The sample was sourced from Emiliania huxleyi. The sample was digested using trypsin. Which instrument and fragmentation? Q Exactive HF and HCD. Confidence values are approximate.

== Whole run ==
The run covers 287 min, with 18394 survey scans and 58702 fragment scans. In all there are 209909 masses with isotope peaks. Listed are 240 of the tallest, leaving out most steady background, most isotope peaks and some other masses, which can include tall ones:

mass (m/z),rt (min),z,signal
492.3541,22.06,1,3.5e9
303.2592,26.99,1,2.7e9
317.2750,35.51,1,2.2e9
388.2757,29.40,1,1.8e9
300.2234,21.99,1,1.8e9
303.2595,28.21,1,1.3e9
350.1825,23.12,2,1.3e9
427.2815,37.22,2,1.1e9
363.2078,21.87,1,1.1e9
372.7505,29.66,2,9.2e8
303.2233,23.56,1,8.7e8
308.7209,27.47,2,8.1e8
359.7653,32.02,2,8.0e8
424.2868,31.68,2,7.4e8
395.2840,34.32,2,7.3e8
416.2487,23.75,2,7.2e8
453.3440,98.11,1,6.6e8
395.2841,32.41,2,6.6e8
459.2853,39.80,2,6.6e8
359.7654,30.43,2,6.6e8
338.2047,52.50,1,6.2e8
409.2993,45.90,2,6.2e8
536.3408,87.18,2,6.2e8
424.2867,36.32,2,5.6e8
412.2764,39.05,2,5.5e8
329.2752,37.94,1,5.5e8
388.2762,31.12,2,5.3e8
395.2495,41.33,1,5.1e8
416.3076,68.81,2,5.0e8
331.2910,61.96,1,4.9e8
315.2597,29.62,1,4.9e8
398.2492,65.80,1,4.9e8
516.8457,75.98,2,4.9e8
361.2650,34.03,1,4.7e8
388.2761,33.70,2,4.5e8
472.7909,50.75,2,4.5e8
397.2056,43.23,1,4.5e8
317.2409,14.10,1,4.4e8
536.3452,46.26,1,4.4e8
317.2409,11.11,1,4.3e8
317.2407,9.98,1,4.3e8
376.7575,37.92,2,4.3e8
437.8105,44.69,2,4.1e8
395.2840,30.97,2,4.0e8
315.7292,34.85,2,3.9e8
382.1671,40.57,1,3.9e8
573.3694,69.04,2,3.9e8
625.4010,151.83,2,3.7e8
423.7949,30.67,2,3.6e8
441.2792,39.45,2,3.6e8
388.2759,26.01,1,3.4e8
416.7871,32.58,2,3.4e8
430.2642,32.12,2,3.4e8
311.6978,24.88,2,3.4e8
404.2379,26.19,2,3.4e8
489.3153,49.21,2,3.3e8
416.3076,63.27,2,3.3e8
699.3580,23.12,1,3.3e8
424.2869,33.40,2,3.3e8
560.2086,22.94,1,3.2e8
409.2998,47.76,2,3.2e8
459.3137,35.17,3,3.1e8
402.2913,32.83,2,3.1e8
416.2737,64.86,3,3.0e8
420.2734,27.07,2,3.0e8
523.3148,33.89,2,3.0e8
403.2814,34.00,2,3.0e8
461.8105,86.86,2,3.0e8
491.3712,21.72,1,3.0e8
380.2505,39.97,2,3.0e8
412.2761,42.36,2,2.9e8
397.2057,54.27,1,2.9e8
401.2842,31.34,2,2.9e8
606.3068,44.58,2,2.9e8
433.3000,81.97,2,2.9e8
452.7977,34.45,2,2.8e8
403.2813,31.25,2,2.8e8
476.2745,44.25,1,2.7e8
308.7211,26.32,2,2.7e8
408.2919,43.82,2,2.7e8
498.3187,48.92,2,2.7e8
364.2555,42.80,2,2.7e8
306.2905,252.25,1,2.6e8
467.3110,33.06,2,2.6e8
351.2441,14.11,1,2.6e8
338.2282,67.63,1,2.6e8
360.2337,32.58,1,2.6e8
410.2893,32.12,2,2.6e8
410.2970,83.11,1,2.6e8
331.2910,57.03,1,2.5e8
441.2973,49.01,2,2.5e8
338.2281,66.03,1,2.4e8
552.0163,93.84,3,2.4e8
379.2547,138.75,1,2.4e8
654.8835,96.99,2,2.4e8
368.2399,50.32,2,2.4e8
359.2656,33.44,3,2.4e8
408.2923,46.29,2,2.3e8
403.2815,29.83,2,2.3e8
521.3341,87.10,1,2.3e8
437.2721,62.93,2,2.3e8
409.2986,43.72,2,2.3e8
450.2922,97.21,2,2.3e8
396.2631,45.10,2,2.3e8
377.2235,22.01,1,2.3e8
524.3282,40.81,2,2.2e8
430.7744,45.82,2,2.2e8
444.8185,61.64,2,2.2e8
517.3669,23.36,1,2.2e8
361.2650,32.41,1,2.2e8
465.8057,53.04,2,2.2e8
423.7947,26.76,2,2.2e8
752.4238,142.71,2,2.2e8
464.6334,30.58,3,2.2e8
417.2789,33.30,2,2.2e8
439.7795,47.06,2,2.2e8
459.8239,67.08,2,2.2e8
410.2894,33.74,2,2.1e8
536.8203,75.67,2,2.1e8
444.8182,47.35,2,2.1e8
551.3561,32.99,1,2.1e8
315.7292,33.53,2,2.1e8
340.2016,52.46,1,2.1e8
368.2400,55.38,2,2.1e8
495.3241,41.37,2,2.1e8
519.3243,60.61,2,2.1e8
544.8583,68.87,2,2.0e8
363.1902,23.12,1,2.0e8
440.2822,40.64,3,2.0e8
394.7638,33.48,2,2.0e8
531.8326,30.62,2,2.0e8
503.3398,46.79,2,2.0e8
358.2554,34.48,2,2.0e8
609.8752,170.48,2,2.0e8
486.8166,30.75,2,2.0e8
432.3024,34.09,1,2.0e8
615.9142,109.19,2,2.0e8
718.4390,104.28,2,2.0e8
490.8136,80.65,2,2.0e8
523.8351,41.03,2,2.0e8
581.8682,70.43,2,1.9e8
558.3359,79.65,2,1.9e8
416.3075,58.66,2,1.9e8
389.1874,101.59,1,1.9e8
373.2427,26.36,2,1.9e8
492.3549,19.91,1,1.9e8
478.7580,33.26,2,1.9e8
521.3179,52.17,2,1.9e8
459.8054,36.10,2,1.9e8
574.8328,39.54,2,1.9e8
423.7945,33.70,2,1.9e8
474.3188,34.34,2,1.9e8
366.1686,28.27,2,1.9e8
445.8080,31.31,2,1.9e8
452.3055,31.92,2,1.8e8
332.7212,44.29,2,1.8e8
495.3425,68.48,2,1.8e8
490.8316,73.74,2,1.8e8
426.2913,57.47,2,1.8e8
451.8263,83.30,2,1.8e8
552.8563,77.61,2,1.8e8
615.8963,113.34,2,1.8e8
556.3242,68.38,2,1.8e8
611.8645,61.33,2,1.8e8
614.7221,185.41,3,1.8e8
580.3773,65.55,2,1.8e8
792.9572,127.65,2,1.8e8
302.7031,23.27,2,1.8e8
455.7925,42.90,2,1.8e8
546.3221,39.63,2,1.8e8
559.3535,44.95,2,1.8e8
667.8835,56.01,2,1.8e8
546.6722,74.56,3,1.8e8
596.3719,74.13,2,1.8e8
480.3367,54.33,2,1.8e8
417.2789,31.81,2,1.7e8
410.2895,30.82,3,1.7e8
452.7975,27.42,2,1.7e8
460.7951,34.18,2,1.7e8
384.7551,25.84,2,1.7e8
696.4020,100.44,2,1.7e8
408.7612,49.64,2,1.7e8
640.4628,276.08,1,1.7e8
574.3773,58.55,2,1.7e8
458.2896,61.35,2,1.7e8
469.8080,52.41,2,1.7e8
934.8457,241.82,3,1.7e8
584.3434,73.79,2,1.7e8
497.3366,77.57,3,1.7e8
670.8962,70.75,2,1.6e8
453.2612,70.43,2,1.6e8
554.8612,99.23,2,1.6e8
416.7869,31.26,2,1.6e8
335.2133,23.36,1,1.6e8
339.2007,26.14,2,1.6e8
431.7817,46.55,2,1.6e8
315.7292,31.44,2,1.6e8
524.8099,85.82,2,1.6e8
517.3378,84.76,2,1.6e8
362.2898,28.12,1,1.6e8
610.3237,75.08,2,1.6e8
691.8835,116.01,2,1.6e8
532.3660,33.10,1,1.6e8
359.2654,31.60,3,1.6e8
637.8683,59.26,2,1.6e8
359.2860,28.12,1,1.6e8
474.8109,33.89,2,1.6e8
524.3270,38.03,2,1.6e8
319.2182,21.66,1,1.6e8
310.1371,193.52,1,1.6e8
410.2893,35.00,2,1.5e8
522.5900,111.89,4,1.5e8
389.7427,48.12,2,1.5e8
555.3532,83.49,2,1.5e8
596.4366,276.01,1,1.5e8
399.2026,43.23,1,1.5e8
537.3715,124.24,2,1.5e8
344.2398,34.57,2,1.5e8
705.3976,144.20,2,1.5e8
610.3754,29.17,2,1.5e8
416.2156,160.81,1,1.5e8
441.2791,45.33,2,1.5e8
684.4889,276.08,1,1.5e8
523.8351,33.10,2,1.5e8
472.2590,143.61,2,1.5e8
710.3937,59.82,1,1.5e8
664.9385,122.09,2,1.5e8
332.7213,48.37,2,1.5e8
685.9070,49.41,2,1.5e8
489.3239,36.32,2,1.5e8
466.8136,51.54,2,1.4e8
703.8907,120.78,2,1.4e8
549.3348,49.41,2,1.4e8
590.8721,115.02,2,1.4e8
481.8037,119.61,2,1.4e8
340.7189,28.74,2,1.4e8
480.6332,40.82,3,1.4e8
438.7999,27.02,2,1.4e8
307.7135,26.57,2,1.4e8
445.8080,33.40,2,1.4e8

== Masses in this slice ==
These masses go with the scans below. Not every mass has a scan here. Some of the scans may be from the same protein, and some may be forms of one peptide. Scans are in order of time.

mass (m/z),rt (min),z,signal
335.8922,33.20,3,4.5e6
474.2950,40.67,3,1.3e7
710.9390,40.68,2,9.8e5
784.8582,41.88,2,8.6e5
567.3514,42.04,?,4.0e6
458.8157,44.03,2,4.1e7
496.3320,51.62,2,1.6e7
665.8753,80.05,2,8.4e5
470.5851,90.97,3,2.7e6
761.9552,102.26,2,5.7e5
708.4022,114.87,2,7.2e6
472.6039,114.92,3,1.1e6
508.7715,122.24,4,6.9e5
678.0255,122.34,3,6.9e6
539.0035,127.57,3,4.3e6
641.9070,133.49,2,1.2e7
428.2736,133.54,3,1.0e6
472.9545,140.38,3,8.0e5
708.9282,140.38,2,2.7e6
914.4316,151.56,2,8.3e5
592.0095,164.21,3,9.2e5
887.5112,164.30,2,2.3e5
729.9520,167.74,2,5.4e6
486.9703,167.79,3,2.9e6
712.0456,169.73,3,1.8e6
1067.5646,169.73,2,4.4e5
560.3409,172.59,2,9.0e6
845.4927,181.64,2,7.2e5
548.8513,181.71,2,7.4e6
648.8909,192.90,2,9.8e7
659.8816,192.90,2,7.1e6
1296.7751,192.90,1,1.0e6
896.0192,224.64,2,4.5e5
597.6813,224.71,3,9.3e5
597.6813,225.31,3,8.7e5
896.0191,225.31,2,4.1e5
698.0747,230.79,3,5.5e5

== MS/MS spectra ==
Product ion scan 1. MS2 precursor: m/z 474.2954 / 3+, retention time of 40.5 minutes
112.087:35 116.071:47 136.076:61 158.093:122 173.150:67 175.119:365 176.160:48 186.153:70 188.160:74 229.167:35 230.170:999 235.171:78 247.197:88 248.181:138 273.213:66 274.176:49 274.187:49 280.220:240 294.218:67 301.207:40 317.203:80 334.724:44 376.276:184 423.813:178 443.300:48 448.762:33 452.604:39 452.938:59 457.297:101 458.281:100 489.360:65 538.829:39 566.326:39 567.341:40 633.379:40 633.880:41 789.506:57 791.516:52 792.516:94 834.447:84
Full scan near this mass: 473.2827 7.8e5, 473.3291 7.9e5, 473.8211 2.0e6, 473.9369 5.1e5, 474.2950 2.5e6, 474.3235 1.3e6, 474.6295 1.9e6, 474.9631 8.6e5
Interpretation: (+229.16)-K(+229.16)PTQYGIR - 99%
Matched peaks: imm R-NH3 = 112.087, imm Y = 136.076, y1-NH3 = 158.093, y1 = 175.119, intact tag = 230.170, b1++ = 294.218, b4++ = 457.297, b5++ = 538.829, b6++ = 567.341, y7 = 834.447

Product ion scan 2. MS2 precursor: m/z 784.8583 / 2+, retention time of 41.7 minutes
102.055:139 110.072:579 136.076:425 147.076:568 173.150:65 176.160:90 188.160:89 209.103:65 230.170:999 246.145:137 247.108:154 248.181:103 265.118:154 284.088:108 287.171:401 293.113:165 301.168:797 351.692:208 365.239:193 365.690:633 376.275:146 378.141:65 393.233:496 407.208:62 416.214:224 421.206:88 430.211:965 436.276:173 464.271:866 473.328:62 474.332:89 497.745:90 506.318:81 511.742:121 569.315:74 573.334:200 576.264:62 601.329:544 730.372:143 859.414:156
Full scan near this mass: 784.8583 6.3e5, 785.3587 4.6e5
Interpretation: unassigned

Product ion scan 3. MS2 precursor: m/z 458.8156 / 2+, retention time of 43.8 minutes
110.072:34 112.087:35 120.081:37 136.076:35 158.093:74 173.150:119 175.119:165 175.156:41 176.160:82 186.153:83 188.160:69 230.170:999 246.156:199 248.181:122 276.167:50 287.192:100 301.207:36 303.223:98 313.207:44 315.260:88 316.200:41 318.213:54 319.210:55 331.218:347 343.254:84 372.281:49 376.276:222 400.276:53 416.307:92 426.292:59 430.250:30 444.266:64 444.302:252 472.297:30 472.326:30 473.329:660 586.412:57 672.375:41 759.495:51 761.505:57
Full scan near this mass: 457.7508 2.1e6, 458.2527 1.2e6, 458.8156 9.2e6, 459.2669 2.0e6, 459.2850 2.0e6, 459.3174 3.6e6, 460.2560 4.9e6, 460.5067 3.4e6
Interpretation: no confident match

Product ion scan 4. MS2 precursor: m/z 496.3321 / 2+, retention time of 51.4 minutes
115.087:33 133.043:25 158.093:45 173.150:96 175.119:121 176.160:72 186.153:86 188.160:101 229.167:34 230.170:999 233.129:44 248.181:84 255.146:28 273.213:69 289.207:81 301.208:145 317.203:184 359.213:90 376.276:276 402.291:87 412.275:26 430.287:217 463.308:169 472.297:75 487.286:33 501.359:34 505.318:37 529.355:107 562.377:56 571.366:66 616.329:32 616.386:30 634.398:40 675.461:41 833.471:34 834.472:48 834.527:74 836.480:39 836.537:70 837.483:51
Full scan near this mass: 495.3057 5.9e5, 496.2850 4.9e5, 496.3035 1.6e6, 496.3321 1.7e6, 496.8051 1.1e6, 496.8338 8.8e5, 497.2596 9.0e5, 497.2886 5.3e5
Interpretation: no confident match

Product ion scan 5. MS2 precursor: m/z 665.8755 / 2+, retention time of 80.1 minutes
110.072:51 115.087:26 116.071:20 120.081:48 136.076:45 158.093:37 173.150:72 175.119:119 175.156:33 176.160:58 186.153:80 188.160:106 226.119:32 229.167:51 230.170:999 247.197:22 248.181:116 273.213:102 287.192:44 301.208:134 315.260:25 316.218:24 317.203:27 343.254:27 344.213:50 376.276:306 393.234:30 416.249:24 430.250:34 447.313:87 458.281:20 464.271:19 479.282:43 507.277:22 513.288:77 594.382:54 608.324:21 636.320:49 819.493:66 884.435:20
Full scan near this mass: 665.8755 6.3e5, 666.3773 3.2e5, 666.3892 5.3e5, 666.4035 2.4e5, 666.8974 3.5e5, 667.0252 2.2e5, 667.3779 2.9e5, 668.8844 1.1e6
Interpretation: (+229.16)-GGYETFAK(+229.16) - 99%
Matched peaks: imm F = 120.081, imm Y = 136.076, intact tag = 230.170, b1 = 287.192, a2 = 316.218, b2 = 344.213, y1 = 376.276, y2 = 447.313, a3 = 479.282, b3 = 507.277, y3 = 594.382, a4 = 608.324, b4 = 636.320, b6 = 884.435

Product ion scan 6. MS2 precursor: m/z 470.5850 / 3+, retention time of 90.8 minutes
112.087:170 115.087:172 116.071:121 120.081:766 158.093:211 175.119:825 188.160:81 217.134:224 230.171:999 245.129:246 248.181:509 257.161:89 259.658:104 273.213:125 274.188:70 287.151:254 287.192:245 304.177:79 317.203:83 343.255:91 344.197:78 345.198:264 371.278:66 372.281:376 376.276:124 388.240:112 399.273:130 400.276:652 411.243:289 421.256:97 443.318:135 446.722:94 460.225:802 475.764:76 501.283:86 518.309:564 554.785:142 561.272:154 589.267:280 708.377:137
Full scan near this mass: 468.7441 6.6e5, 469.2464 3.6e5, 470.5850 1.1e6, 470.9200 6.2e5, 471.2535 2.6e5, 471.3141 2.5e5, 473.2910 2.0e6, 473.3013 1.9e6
Interpretation: (+229.16)-DDEFRPFVR - 99%
Matched peaks: imm R-NH3 = 112.087, imm F = 120.081, y1-NH3 = 158.093, y1 = 175.119, int. PF-CO = 217.134, intact tag = 230.171, int. PF = 245.129, y2-NH3 = 257.161, y4++ = 259.658, y2 = 274.188, int. FR = 304.177, a1 = 317.203, int. PFV = 344.197, b1 = 345.198, y6++ = 411.243, y3 = 421.256, b5++ = 446.722, b2 = 460.225, y7++ = 475.764, y4-NH3 = 501.283, y4 = 518.309, a3 = 561.272, b3 = 589.267

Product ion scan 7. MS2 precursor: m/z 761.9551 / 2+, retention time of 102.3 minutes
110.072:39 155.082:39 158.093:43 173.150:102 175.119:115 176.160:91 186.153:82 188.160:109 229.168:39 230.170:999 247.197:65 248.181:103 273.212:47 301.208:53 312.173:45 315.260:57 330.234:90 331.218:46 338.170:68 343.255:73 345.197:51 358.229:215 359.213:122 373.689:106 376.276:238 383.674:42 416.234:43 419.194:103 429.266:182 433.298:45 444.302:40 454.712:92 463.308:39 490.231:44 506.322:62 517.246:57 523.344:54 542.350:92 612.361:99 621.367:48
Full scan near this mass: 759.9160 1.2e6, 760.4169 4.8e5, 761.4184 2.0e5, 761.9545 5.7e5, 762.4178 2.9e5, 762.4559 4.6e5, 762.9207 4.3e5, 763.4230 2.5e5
Interpretation: (+229.16)-QALTGAGATFK(+229.16) - 99%
Matched peaks: intact tag = 230.170, a1 = 330.234, b1 = 358.229, y1 = 376.276, b2 = 429.266, y2-NH3 = 506.322, y2 = 523.344, b3 = 542.350

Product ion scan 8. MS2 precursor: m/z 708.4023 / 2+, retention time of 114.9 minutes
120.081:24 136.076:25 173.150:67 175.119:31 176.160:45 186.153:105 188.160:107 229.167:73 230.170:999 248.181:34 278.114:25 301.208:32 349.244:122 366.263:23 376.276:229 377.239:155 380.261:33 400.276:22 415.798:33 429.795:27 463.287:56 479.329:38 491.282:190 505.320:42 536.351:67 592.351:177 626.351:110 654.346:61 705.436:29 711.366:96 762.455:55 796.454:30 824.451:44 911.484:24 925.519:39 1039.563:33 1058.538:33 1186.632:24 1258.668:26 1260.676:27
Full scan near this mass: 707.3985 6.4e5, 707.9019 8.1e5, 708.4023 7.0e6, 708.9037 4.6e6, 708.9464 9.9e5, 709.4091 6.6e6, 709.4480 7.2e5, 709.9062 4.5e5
Interpretation: (+229.16)-FNYGISEK(+229.16) - 99%
Matched peaks: imm F = 120.081, imm Y = 136.076, intact tag = 230.170, int. NY = 278.114, a1 = 349.244, y1 = 376.276, b1 = 377.239, a2 = 463.287, b2 = 491.282, y2 = 505.320, y3 = 592.351, a3 = 626.351, b3 = 654.346, y4 = 705.436, b4 = 711.366, y5 = 762.455, a5 = 796.454, b5 = 824.451, b6 = 911.484, y6 = 925.519, y7 = 1039.563

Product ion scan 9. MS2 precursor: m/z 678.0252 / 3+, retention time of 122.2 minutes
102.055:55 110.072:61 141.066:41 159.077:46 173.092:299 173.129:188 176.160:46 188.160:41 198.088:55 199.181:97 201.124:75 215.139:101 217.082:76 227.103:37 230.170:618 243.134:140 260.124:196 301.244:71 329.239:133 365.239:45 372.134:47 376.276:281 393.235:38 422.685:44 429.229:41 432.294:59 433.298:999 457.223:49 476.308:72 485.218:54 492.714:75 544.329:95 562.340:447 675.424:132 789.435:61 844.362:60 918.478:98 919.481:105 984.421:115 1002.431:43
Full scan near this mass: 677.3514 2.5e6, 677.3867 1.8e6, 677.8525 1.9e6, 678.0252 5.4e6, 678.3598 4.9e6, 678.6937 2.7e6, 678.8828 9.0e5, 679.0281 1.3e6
Interpretation: M(+15.99)SHISTGGGASLELLEGK(+229.16) - 85%
Matched peaks: imm E = 102.055, imm H = 110.072, int. TG-H2O = 141.066, int. TG = 159.077, int. IS-CO = 173.129, int. IS = 201.124, int. LE-CO = 215.139, intact tag = 230.170, int. LE = 243.134, b3 = 372.134, y1 = 376.276, b9++ = 422.685, y2 = 433.298, a4 = 457.223, b4 = 485.218, b11-H2O++ = 492.714, y3-H2O = 544.329, y3 = 562.340, y4 = 675.424, b9 = 844.362, b11-H2O = 984.421, b11 = 1002.431

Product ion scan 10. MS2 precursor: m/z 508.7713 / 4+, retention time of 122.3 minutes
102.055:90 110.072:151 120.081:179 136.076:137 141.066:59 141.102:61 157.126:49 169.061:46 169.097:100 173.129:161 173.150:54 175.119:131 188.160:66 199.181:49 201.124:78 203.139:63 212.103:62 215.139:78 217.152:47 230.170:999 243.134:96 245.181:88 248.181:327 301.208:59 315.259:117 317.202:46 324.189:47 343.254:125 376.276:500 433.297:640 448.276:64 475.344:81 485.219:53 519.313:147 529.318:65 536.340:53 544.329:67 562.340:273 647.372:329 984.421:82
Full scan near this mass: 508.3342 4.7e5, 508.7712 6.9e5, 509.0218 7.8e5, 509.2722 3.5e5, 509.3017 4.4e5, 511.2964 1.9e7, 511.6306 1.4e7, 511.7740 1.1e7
Same neutral mass as scan 9, at another charge and at about the same time. Shared peaks include that scan's b4, y1, y2 and y3.
Interpretation: M(+15.99)SHISTGGGASLELLEGK(+229.16) - 55%
Matched peaks: imm E = 102.055, imm H = 110.072, y2++ = 217.152, intact tag = 230.170, y1 = 376.276, y2 = 433.297, b4 = 485.219, y3-H2O = 544.329, y3 = 562.340, b11-H2O = 984.421

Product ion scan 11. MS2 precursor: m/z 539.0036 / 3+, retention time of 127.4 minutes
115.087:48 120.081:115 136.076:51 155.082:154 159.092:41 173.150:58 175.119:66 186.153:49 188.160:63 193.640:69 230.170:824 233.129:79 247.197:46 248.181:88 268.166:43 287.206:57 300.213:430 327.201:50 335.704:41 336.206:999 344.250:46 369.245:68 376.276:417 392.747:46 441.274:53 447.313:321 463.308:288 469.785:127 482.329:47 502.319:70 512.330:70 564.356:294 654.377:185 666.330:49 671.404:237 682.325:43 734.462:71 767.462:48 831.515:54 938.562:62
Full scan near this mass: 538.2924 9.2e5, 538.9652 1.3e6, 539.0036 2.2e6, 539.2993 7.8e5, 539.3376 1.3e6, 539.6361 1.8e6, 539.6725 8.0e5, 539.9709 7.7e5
Interpretation: (+229.16)-RLGDLPGLTSK(+229.16) - 99%
Matched peaks: int. PG = 155.082, b1++ = 193.640, intact tag = 230.170, int. LPG = 268.166, b4-H2O++ = 327.201, b4++ = 336.206, y1 = 376.276, b5++ = 392.747, b6++ = 441.274, y2 = 463.308, b7++ = 469.785, b2-NH3 = 482.329, y3 = 564.356, b4-NH3 = 654.377, b4 = 671.404, y5 = 734.462, b5-NH3 = 767.462, y6 = 831.515, b7 = 938.562

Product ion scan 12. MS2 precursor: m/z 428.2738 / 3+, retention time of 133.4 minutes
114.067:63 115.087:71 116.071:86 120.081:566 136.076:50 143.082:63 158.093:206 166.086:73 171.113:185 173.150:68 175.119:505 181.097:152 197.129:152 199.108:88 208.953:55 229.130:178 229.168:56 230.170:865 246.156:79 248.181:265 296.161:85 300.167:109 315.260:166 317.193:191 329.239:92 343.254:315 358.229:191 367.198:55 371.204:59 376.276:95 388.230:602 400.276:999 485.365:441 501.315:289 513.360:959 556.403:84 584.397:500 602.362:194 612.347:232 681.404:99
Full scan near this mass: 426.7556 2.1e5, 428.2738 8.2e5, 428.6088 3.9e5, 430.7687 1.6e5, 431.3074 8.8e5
Interpretation: (+229.16)-LGLAPTIAAAR - 99%
Matched peaks: int. AA-CO = 115.087, int. AA = 143.082, y1-NH3 = 158.093, int. GL = 171.113, y1 = 175.119, int. PT-H2O = 181.097, int. PT = 199.108, y2-NH3 = 229.130, intact tag = 230.170, y2 = 246.156, y3-NH3 = 300.167, a1 = 315.260, y3 = 317.193, b1 = 343.254, y4-NH3 = 371.204, y4 = 388.230, b2 = 400.276, a3 = 485.365, y5 = 501.315, b3 = 513.360, a4 = 556.403, b4 = 584.397, y6 = 602.362, y7-H2O = 681.404

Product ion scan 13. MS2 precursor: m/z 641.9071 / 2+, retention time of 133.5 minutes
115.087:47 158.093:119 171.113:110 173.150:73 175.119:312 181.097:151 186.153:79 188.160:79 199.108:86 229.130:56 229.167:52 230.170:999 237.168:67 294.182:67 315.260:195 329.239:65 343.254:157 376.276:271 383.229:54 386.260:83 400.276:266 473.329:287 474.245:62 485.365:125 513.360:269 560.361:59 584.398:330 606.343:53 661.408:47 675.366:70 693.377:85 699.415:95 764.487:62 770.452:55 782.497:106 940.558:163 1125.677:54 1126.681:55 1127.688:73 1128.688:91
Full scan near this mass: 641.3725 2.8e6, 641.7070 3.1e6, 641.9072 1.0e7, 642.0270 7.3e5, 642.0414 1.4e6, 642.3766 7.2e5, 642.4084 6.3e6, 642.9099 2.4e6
Same neutral mass as scan 12, in a different charge state and at about the same time. Recurring here: scan 12's b1, b2, b3, b4 and y1.
Interpretation: (+229.16)-LGLAPTIAAAR - 99%
Matched peaks: y1-NH3 = 158.093, int. GL = 171.113, y1 = 175.119, int. PT-H2O = 181.097, int. PT = 199.108, y2-NH3 = 229.130, intact tag = 230.170, a1 = 315.260, b1 = 343.254, int. LAPT = 383.229, b2 = 400.276, a3 = 485.365, b3 = 513.360, b4 = 584.398, y7 = 699.415, b6-H2O = 764.487, y8 = 770.452, b6 = 782.497, y10 = 940.558

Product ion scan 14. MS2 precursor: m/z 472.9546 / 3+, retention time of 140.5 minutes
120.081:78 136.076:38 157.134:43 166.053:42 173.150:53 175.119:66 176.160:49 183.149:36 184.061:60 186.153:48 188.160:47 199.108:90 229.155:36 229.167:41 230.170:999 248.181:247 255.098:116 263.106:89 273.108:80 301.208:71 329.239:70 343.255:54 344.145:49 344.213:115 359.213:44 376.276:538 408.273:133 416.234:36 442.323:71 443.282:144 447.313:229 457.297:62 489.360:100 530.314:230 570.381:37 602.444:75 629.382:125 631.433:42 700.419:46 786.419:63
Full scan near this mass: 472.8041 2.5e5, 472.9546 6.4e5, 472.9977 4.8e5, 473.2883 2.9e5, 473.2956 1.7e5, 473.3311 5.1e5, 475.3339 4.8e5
Interpretation: (+229.16)-LGGVDDALAK(+229.16) - 85%
Matched peaks: intact tag = 230.170, b1 = 343.255, y1 = 376.276, y2 = 447.313, b3 = 457.297, y4 = 631.433, b6 = 786.419

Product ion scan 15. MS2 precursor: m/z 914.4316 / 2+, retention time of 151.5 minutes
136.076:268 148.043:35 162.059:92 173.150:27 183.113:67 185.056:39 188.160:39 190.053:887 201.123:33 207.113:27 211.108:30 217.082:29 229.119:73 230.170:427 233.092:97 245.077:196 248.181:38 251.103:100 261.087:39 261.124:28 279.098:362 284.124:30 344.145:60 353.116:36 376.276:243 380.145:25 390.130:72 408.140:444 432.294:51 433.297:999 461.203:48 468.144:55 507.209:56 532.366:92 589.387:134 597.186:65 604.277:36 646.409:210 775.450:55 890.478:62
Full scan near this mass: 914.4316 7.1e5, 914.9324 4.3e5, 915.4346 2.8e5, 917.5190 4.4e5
Interpretation: (+42.01)-M(+15.99)YDEVELDEGGVGK(+229.16) - 99%
Matched peaks: imm Y = 136.076, a1 = 162.059, b1 = 190.053, int. EV-CO = 201.123, int. EV-H2O = 211.108, int. DE-CO = 217.082, int. EV = 229.119, intact tag = 230.170, int. DE = 245.077, int. YD-CO = 251.103, int. YD = 279.098, int. DEV = 344.145, b2 = 353.116, y1 = 376.276, int. YDE-H2O = 390.130, int. YDE = 408.140, y2 = 433.297, b3 = 468.144, int. YDEV = 507.209, y3 = 532.366, y4 = 589.387, b4 = 597.186, y5 = 646.409, y6 = 775.450, y7 = 890.478

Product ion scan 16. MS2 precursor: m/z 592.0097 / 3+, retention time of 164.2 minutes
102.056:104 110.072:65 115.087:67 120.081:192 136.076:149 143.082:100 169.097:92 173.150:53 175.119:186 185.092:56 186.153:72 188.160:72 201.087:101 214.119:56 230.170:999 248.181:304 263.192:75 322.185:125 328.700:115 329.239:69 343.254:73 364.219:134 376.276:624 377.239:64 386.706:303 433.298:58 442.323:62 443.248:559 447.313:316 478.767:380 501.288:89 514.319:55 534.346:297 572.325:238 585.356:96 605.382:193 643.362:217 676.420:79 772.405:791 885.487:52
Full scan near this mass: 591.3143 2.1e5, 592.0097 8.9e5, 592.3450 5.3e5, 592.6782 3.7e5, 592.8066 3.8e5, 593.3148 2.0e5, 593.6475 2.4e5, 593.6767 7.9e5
Interpretation: (+229.16)-EAAAAELAAAAASAK(+229.16) - 99%
Matched peaks: imm E = 102.056, int. AAA = 214.119, intact tag = 230.170, y1 = 376.276, y2 = 447.313, b3 = 501.288, y3 = 534.346, b4 = 572.325, y4 = 605.382, b5 = 643.362, y5 = 676.420, b6 = 772.405, b7 = 885.487

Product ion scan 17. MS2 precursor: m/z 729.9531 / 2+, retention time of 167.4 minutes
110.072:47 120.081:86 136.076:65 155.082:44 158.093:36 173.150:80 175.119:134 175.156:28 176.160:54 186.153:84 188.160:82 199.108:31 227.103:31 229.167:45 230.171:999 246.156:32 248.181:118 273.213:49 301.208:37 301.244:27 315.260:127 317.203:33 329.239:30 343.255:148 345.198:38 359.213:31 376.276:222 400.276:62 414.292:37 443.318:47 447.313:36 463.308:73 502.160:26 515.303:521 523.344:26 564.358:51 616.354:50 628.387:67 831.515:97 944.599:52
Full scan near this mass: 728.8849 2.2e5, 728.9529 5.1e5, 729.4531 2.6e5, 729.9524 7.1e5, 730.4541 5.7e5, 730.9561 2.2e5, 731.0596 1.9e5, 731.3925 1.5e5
Compared with scan 11, this peptide measures about 156.10 Da lighter. The peaks in common include that scan's y1, y2, y3 and y6. Shifted by that mass: scan 11's b4 to 515.303 (b3 here).
Interpretation: (+229.16)-LGDLPGLTSK(+229.16) - 99%
Matched peaks: intact tag = 230.171, a1 = 315.260, b1 = 343.255, y1 = 376.276, b2 = 400.276, y2 = 463.308, b3 = 515.303, y3 = 564.358, b4 = 628.387, y6 = 831.515, y7 = 944.599

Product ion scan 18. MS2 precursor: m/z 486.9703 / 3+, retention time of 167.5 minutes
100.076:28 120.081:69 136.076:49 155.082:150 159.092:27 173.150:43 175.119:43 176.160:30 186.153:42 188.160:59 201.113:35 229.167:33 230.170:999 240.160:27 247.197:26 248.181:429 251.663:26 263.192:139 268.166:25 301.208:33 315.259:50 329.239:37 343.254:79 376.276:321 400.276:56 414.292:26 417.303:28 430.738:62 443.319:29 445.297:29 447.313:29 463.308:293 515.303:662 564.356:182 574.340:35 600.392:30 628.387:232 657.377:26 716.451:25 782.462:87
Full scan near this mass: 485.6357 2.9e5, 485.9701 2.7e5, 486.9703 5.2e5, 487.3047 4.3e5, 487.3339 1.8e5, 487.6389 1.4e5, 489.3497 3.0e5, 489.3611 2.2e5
Same neutral mass as scan 17, at another charge and at about the same time. Recurring here: that scan's b1, b2, b3, b4, y1, y2 and y3.
Interpretation: (+229.16)-LGDLPGLTSK(+229.16) - 99%
Matched peaks: int. PG = 155.082, intact tag = 230.170, int. LPG = 268.166, a1 = 315.259, b1 = 343.254, y1 = 376.276, b2 = 400.276, y2-H2O = 445.297, y2 = 463.308, b3 = 515.303, y3 = 564.356, a4 = 600.392, b4 = 628.387, y5-H2O = 716.451, b6 = 782.462

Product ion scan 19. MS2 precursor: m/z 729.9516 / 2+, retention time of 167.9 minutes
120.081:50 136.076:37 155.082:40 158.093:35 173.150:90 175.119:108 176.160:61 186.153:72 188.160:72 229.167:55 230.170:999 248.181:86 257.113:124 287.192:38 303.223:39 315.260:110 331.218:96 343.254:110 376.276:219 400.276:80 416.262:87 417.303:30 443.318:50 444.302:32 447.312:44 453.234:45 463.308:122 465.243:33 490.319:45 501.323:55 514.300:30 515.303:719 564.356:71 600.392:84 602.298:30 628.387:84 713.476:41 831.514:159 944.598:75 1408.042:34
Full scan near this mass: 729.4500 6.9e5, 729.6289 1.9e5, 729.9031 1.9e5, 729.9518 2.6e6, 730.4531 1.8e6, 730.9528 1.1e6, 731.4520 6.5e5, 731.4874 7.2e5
The same neutral mass as scan 18, in a different charge state and at about the same time. The peaks in common include scan 18's b1, b2, b3, b4, y1, y2 and y3.
Interpretation: (+229.16)-LGDLPGLTSK(+229.16) - 99%
Matched peaks: int. PG = 155.082, intact tag = 230.170, a1 = 315.260, b1 = 343.254, y1 = 376.276, b2 = 400.276, y6++ = 416.262, y2 = 463.308, b3 = 515.303, y3 = 564.356, a4 = 600.392, b4 = 628.387, y6 = 831.514, y7 = 944.598

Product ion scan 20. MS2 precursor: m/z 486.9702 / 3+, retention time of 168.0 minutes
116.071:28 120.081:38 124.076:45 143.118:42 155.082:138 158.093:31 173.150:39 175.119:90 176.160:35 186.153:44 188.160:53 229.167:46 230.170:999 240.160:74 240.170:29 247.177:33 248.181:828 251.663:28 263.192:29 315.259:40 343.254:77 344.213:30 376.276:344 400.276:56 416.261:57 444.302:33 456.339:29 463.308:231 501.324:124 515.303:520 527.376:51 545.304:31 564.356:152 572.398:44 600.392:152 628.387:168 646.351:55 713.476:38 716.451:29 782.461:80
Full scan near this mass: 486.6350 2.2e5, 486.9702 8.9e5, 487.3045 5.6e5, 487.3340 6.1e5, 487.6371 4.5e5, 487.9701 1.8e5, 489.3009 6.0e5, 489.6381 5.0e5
Same neutral mass as scan 19, at another charge and at about the same time. Recurring here: scan 19's b1, b2, b3, b4, y1, y2, y3 and y6++.
Interpretation: (+229.16)-LGDLPGLTSK(+229.16) - 99%
Matched peaks: intact tag = 230.170, a1 = 315.259, b1 = 343.254, y1 = 376.276, b2 = 400.276, y6++ = 416.261, y2 = 463.308, b3 = 515.303, y3 = 564.356, a4 = 600.392, b4 = 628.387, y5-H2O = 716.451, b6 = 782.461

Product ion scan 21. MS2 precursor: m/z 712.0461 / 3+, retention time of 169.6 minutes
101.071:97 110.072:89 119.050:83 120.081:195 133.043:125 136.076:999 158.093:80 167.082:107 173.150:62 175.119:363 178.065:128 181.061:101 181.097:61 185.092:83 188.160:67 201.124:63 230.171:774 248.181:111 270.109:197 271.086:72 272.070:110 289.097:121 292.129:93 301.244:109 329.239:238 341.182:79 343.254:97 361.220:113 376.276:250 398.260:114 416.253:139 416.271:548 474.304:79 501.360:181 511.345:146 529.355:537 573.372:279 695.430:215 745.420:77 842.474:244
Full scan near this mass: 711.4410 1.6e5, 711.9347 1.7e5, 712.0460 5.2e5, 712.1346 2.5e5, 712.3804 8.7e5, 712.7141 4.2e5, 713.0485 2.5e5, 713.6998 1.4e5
Interpretation: (+229.16)-VSIPSYQC(+57.02)QPGDVLSVR - 99%
Matched peaks: imm Q = 101.071, imm C(cam) = 133.043, imm Y = 136.076, y1-NH3 = 158.093, int. PS-H2O = 167.082, y1 = 175.119, int. PS = 185.092, int. SI = 201.124, intact tag = 230.171, int. PGD = 270.109, int. QC(+57.02) = 289.097, int. YQ = 292.129, a1 = 301.244, b1 = 329.239, y3 = 361.220, b2-H2O = 398.260, b2 = 416.271, y4 = 474.304, a3 = 501.360, b3-H2O = 511.345, b3 = 529.355, y5 = 573.372, b5-H2O = 695.430, y7 = 745.420, y8 = 842.474

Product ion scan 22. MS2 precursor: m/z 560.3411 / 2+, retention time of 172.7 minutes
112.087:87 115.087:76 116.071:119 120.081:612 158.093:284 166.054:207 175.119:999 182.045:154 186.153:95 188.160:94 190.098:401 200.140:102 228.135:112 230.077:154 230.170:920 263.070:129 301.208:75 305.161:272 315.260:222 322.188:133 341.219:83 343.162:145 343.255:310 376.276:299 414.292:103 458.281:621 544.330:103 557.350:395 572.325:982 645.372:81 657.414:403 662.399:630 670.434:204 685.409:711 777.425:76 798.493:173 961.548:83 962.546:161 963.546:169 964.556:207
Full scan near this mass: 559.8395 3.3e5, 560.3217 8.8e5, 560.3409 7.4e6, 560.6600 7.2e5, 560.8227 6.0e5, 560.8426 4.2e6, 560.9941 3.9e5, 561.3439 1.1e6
Interpretation: (+229.16)-LDNLIFR - 99%
Matched peaks: imm R-NH3 = 112.087, imm F = 120.081, y1-NH3 = 158.093, y1 = 175.119, int. NL-CO = 200.140, int. NL = 228.135, int. DN = 230.077, intact tag = 230.170, y2-NH3 = 305.161, a1 = 315.260, y2 = 322.188, int. NLI = 341.219, int. DNL = 343.162, b1 = 343.255, b2 = 458.281, a3 = 544.330, b3 = 572.325, y5-NH3 = 645.372, a4 = 657.414, y5 = 662.399, b4 = 685.409, y6 = 777.425, b5 = 798.493

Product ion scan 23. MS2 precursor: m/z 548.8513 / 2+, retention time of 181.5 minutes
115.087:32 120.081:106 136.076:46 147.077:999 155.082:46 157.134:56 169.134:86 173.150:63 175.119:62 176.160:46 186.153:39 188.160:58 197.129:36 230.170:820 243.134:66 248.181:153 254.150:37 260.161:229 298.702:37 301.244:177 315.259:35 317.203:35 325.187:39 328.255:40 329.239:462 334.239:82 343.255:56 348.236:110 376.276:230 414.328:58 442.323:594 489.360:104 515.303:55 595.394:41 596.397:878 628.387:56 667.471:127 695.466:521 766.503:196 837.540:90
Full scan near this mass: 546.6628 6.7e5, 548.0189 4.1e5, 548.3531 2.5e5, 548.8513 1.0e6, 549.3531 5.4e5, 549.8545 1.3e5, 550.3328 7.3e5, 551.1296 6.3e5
Interpretation: (+229.16)-VLPGVAALQ - 99%
Matched peaks: y1 = 147.077, int. PG = 155.082, intact tag = 230.170, y2-NH3 = 243.134, int. PGV = 254.150, y2 = 260.161, a1 = 301.244, int. PGVA = 325.187, b1 = 329.239, a2 = 414.328, b2 = 442.323, b4 = 596.397, a5 = 667.471, b5 = 695.466, b6 = 766.503, b7 = 837.540

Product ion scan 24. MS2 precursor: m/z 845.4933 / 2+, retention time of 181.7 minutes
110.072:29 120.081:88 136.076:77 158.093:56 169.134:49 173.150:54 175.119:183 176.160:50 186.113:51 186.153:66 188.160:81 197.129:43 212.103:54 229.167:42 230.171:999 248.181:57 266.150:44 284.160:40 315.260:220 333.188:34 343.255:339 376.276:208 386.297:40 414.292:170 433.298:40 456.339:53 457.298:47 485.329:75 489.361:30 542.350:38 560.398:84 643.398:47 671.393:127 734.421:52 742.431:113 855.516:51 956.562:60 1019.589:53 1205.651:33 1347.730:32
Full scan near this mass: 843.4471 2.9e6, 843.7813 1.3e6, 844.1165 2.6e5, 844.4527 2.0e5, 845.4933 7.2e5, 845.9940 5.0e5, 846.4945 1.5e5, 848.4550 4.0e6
Interpretation: (+229.16)-LAAGEALTPVSYLR - 99%
Matched peaks: imm Y = 136.076, y1-NH3 = 158.093, int. PV-CO = 169.134, y1 = 175.119, int. PV = 197.129, intact tag = 230.171, int. PVS-H2O = 266.150, int. PVS = 284.160, a1 = 315.260, b1 = 343.255, a2 = 386.297, b2 = 414.292, b3 = 485.329, b4 = 542.350, a5 = 643.398, b5 = 671.393, y6 = 734.421, b6 = 742.431, b7 = 855.516, b8 = 956.562, y9 = 1019.589, y11 = 1205.651, y13 = 1347.730

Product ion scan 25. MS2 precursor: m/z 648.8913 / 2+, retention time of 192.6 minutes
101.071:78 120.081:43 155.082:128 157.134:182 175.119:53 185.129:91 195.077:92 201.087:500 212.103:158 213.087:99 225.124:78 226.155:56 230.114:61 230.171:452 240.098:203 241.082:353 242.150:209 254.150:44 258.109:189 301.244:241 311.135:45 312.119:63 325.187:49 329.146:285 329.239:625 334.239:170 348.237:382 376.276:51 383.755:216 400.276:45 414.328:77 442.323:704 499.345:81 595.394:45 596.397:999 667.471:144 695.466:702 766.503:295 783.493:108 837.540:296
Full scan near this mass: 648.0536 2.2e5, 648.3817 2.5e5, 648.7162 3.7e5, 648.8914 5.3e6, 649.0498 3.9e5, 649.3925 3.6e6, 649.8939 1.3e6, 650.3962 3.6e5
Relative to scan 23, this peptide measures about 200.08 Da heavier. The peaks in common include that scan's b1, b2, b4, b5, b6 and b7.
Interpretation: (+229.16)-VLPGVAALQEA - 99%
Matched peaks: imm Q = 101.071, int. PG = 155.082, int. AL-CO = 157.134, int. AL = 185.129, y2-H2O = 201.087, int. QE-CO = 230.114, intact tag = 230.171, int. QE-H2O = 240.098, int. LQ = 242.150, int. PGV = 254.150, int. QE = 258.109, a1 = 301.244, int. PGVA = 325.187, y3-H2O = 329.146, b1 = 329.239, a2 = 414.328, b2 = 442.323, b4 = 596.397, a5 = 667.471, b5 = 695.466, b6 = 766.503, b7 = 837.540

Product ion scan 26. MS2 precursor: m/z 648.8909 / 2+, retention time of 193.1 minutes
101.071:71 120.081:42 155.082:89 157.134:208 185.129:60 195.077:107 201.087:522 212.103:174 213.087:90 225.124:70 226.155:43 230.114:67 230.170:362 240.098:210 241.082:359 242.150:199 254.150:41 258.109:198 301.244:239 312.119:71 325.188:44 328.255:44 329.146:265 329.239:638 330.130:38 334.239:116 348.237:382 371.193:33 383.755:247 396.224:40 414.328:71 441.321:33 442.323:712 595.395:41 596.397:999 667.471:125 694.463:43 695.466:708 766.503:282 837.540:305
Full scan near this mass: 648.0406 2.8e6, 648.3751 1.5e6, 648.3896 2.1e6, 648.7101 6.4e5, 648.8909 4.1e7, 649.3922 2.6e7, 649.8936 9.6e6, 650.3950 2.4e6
Same precursor as scan 25. The peaks in common include scan 25's b1, b2, b4, b5, b6 and b7.
Interpretation: (+229.16)-VLPGVAALQEA - 99%
Matched peaks: imm Q = 101.071, int. PG = 155.082, int. AL-CO = 157.134, int. AL = 185.129, y2-H2O = 201.087, int. QE-CO = 230.114, intact tag = 230.170, int. QE-H2O = 240.098, int. LQ = 242.150, int. PGV = 254.150, int. QE = 258.109, a1 = 301.244, int. PGVA = 325.188, y3-H2O = 329.146, b1 = 329.239, y3-NH3 = 330.130, int. LQE = 371.193, int. PGVAA = 396.224, a2 = 414.328, b2 = 442.323, b4 = 596.397, a5 = 667.471, b5 = 695.466, b6 = 766.503, b7 = 837.540

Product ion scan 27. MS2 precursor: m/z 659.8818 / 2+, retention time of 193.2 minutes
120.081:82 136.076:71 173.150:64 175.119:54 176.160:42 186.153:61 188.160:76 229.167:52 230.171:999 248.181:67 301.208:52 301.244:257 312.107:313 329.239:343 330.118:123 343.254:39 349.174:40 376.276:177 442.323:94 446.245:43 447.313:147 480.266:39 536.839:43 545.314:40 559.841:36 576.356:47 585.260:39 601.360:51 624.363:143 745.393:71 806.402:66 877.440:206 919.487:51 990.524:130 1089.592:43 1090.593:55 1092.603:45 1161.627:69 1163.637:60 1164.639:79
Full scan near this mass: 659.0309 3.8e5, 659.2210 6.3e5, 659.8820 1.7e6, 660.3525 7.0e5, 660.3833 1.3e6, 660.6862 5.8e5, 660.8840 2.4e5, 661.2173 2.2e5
Interpretation: no reliable match

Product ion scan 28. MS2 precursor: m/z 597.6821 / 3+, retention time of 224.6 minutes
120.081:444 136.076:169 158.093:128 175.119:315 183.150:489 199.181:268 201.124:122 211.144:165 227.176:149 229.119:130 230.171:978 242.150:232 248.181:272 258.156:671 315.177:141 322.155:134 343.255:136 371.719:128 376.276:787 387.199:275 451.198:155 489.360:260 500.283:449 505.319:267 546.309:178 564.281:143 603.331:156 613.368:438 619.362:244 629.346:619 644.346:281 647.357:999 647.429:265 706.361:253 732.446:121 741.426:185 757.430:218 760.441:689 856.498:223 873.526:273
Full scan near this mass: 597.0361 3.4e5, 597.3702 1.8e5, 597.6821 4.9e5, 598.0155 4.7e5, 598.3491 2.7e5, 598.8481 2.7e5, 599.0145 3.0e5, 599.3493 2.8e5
Interpretation: (+229.16)-GTTGTILLQLLEM(+15.99)R - 99%
Matched peaks: y1-NH3 = 158.093, y1 = 175.119, intact tag = 230.171, y2-CH4SO = 258.156, y2 = 322.155, y3-CH4SO = 387.199, y3 = 451.198, y4-CH4SO = 500.283, b4 = 546.309, y4 = 564.281, y5-CH4SO = 613.368, a5 = 619.362, b5-H2O = 629.346, b5 = 647.357, a6 = 732.446, y6-CH4SO = 741.426, b6 = 760.441, b7 = 873.526

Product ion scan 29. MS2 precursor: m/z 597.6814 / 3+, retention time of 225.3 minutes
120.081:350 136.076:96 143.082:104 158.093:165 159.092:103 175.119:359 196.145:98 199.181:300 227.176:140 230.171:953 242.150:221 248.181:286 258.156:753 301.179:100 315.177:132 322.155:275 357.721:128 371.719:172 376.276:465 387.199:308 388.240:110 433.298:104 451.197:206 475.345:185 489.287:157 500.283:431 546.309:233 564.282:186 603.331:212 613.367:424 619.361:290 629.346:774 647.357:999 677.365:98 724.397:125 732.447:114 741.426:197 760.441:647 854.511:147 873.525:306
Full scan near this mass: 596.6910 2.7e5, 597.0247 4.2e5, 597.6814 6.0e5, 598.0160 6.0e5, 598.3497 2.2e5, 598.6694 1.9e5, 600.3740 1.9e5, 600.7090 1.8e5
The same precursor as scan 28. The peaks in common include scan 28's b4, b5, b6, b7, y1, y2, y3 and y4.
Interpretation: (+229.16)-GTTGTILLQLLEM(+15.99)R - 99%
Matched peaks: y1-NH3 = 158.093, y1 = 175.119, intact tag = 230.171, y2-CH4SO = 258.156, y2 = 322.155, y3-CH4SO = 387.199, b2 = 388.240, y3 = 451.197, b3 = 489.287, y4-CH4SO = 500.283, b4 = 546.309, y4 = 564.282, y5-CH4SO = 613.367, a5 = 619.361, b5-H2O = 629.346, b5 = 647.357, y5 = 677.365, a6 = 732.447, y6-CH4SO = 741.426, b6 = 760.441, y7-CH4SO = 854.511, b7 = 873.525

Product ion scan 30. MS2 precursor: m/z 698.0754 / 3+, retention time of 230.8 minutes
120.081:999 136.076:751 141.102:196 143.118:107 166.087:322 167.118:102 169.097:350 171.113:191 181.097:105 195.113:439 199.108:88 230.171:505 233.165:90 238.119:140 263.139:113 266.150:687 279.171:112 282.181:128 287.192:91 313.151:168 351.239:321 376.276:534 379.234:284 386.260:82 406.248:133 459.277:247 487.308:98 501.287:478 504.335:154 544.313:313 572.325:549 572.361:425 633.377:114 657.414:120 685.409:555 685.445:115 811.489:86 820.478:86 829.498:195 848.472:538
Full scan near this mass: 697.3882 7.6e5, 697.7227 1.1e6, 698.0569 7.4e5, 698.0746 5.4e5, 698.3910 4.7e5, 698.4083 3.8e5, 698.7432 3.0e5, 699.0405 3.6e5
Interpretation: (+229.16)-ASAILSGLQFLEEQK(+229.16) - 99%
Matched peaks: imm F = 120.081, intact tag = 230.171, y1 = 376.276, b3 = 459.277, y2-NH3 = 487.308, y2 = 504.335, b4 = 572.361, y3 = 633.377, b5 = 685.445, b7-H2O = 811.489, b7 = 829.498

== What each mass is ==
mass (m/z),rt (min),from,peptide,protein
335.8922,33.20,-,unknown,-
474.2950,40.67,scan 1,(+229.16)-K(+229.16)PTQYGIR,rps4
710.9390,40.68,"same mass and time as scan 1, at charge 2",(+229.16)-K(+229.16)PTQYGIR,rps4
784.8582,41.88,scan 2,unknown,-
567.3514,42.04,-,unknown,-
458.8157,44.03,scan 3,unknown,-
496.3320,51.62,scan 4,unknown,-
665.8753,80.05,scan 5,(+229.16)-GGYETFAK(+229.16),ABC transporter (R1E4G2)
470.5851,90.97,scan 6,(+229.16)-DDEFRPFVR,Protein RER1 (R1DNW9)
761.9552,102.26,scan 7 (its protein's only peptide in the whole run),(+229.16)-QALTGAGATFK(+229.16),Uncharacterized protein (A0A6V2Q455) (rests on one peptide)
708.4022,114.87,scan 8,(+229.16)-FNYGISEK(+229.16),rps4
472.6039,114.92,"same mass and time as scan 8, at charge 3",(+229.16)-FNYGISEK(+229.16),rps4
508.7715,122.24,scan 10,M(+15.99)SHISTGGGASLELLEGK(+229.16) (uncertain),"Phosphoglycerate kinase (R1B7H9), if the peptide is right"
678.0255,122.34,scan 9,M(+15.99)SHISTGGGASLELLEGK(+229.16),Phosphoglycerate kinase (R1B7H9)
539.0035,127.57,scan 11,(+229.16)-RLGDLPGLTSK(+229.16),rps4
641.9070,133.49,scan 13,(+229.16)-LGLAPTIAAAR,rps4
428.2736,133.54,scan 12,(+229.16)-LGLAPTIAAAR,rps4
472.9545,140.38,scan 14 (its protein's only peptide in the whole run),(+229.16)-LGGVDDALAK(+229.16),Uncharacterized protein (R1EAN7) (rests on one peptide)
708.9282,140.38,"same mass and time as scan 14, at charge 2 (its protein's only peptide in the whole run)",(+229.16)-LGGVDDALAK(+229.16),Uncharacterized protein (R1EAN7) (rests on one peptide)
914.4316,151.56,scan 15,(+42.01)-M(+15.99)YDEVELDEGGVGK(+229.16),Protein RER1 (R1DNW9)
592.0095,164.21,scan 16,(+229.16)-EAAAAELAAAAASAK(+229.16),ABC transporter (R1E4G2)
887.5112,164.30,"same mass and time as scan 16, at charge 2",(+229.16)-EAAAAELAAAAASAK(+229.16),ABC transporter (R1E4G2)
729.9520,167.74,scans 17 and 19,(+229.16)-LGDLPGLTSK(+229.16),rps4
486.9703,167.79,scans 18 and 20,(+229.16)-LGDLPGLTSK(+229.16),rps4
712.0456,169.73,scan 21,(+229.16)-VSIPSYQC(+57.02)QPGDVLSVR,rps4
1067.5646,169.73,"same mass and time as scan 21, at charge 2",(+229.16)-VSIPSYQC(+57.02)QPGDVLSVR,rps4
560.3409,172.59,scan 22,(+229.16)-LDNLIFR,rps4
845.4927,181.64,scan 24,(+229.16)-LAAGEALTPVSYLR,ABC transporter (R1E4G2)
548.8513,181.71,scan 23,(+229.16)-VLPGVAALQ,Phosphoglycerate kinase (R1B7H9)
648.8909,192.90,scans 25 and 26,(+229.16)-VLPGVAALQEA,Phosphoglycerate kinase (R1B7H9)
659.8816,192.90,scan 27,unknown,-
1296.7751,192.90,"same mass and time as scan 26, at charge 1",(+229.16)-VLPGVAALQEA,Phosphoglycerate kinase (R1B7H9)
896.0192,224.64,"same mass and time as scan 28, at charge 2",(+229.16)-GTTGTILLQLLEM(+15.99)R,rps4
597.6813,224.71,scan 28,(+229.16)-GTTGTILLQLLEM(+15.99)R,rps4
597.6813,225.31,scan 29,(+229.16)-GTTGTILLQLLEM(+15.99)R,rps4
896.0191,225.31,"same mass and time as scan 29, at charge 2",(+229.16)-GTTGTILLQLLEM(+15.99)R,rps4
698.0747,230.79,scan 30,(+229.16)-ASAILSGLQFLEEQK(+229.16),ABC transporter (R1E4G2)

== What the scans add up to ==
- Scans 1, 8, 11, 12, 13, 17, 18, 19, 20, 21, 22, 28 and 29: 8 peptides of Small ribosomal subunit protein uS4c (rps4, Q4G3A4). These scans cover residues 14-24, 41-48, 57-64, 78-109 and 124-140 of its 202 residues.
- Scans 5, 16, 24 and 30: 4 peptides of ABC transporter (EMIHUDRAFT_463753, R1E4G2). These scans cover residues 203-217, 303-310, 521-534 and 735-749 of its 918 residues.
- Scans 6 and 15: 2 peptides of Protein RER1 (EMIHUDRAFT_70641, R1DNW9). These scans cover residues 1-14 and 95-103 of its 182 residues.
- Scans 9, 23, 25 and 26: 3 peptides of Phosphoglycerate kinase (PGK_2, R1B7H9). These scans cover residues 164-192 of its 192 residues. Scan 10 may belong here too.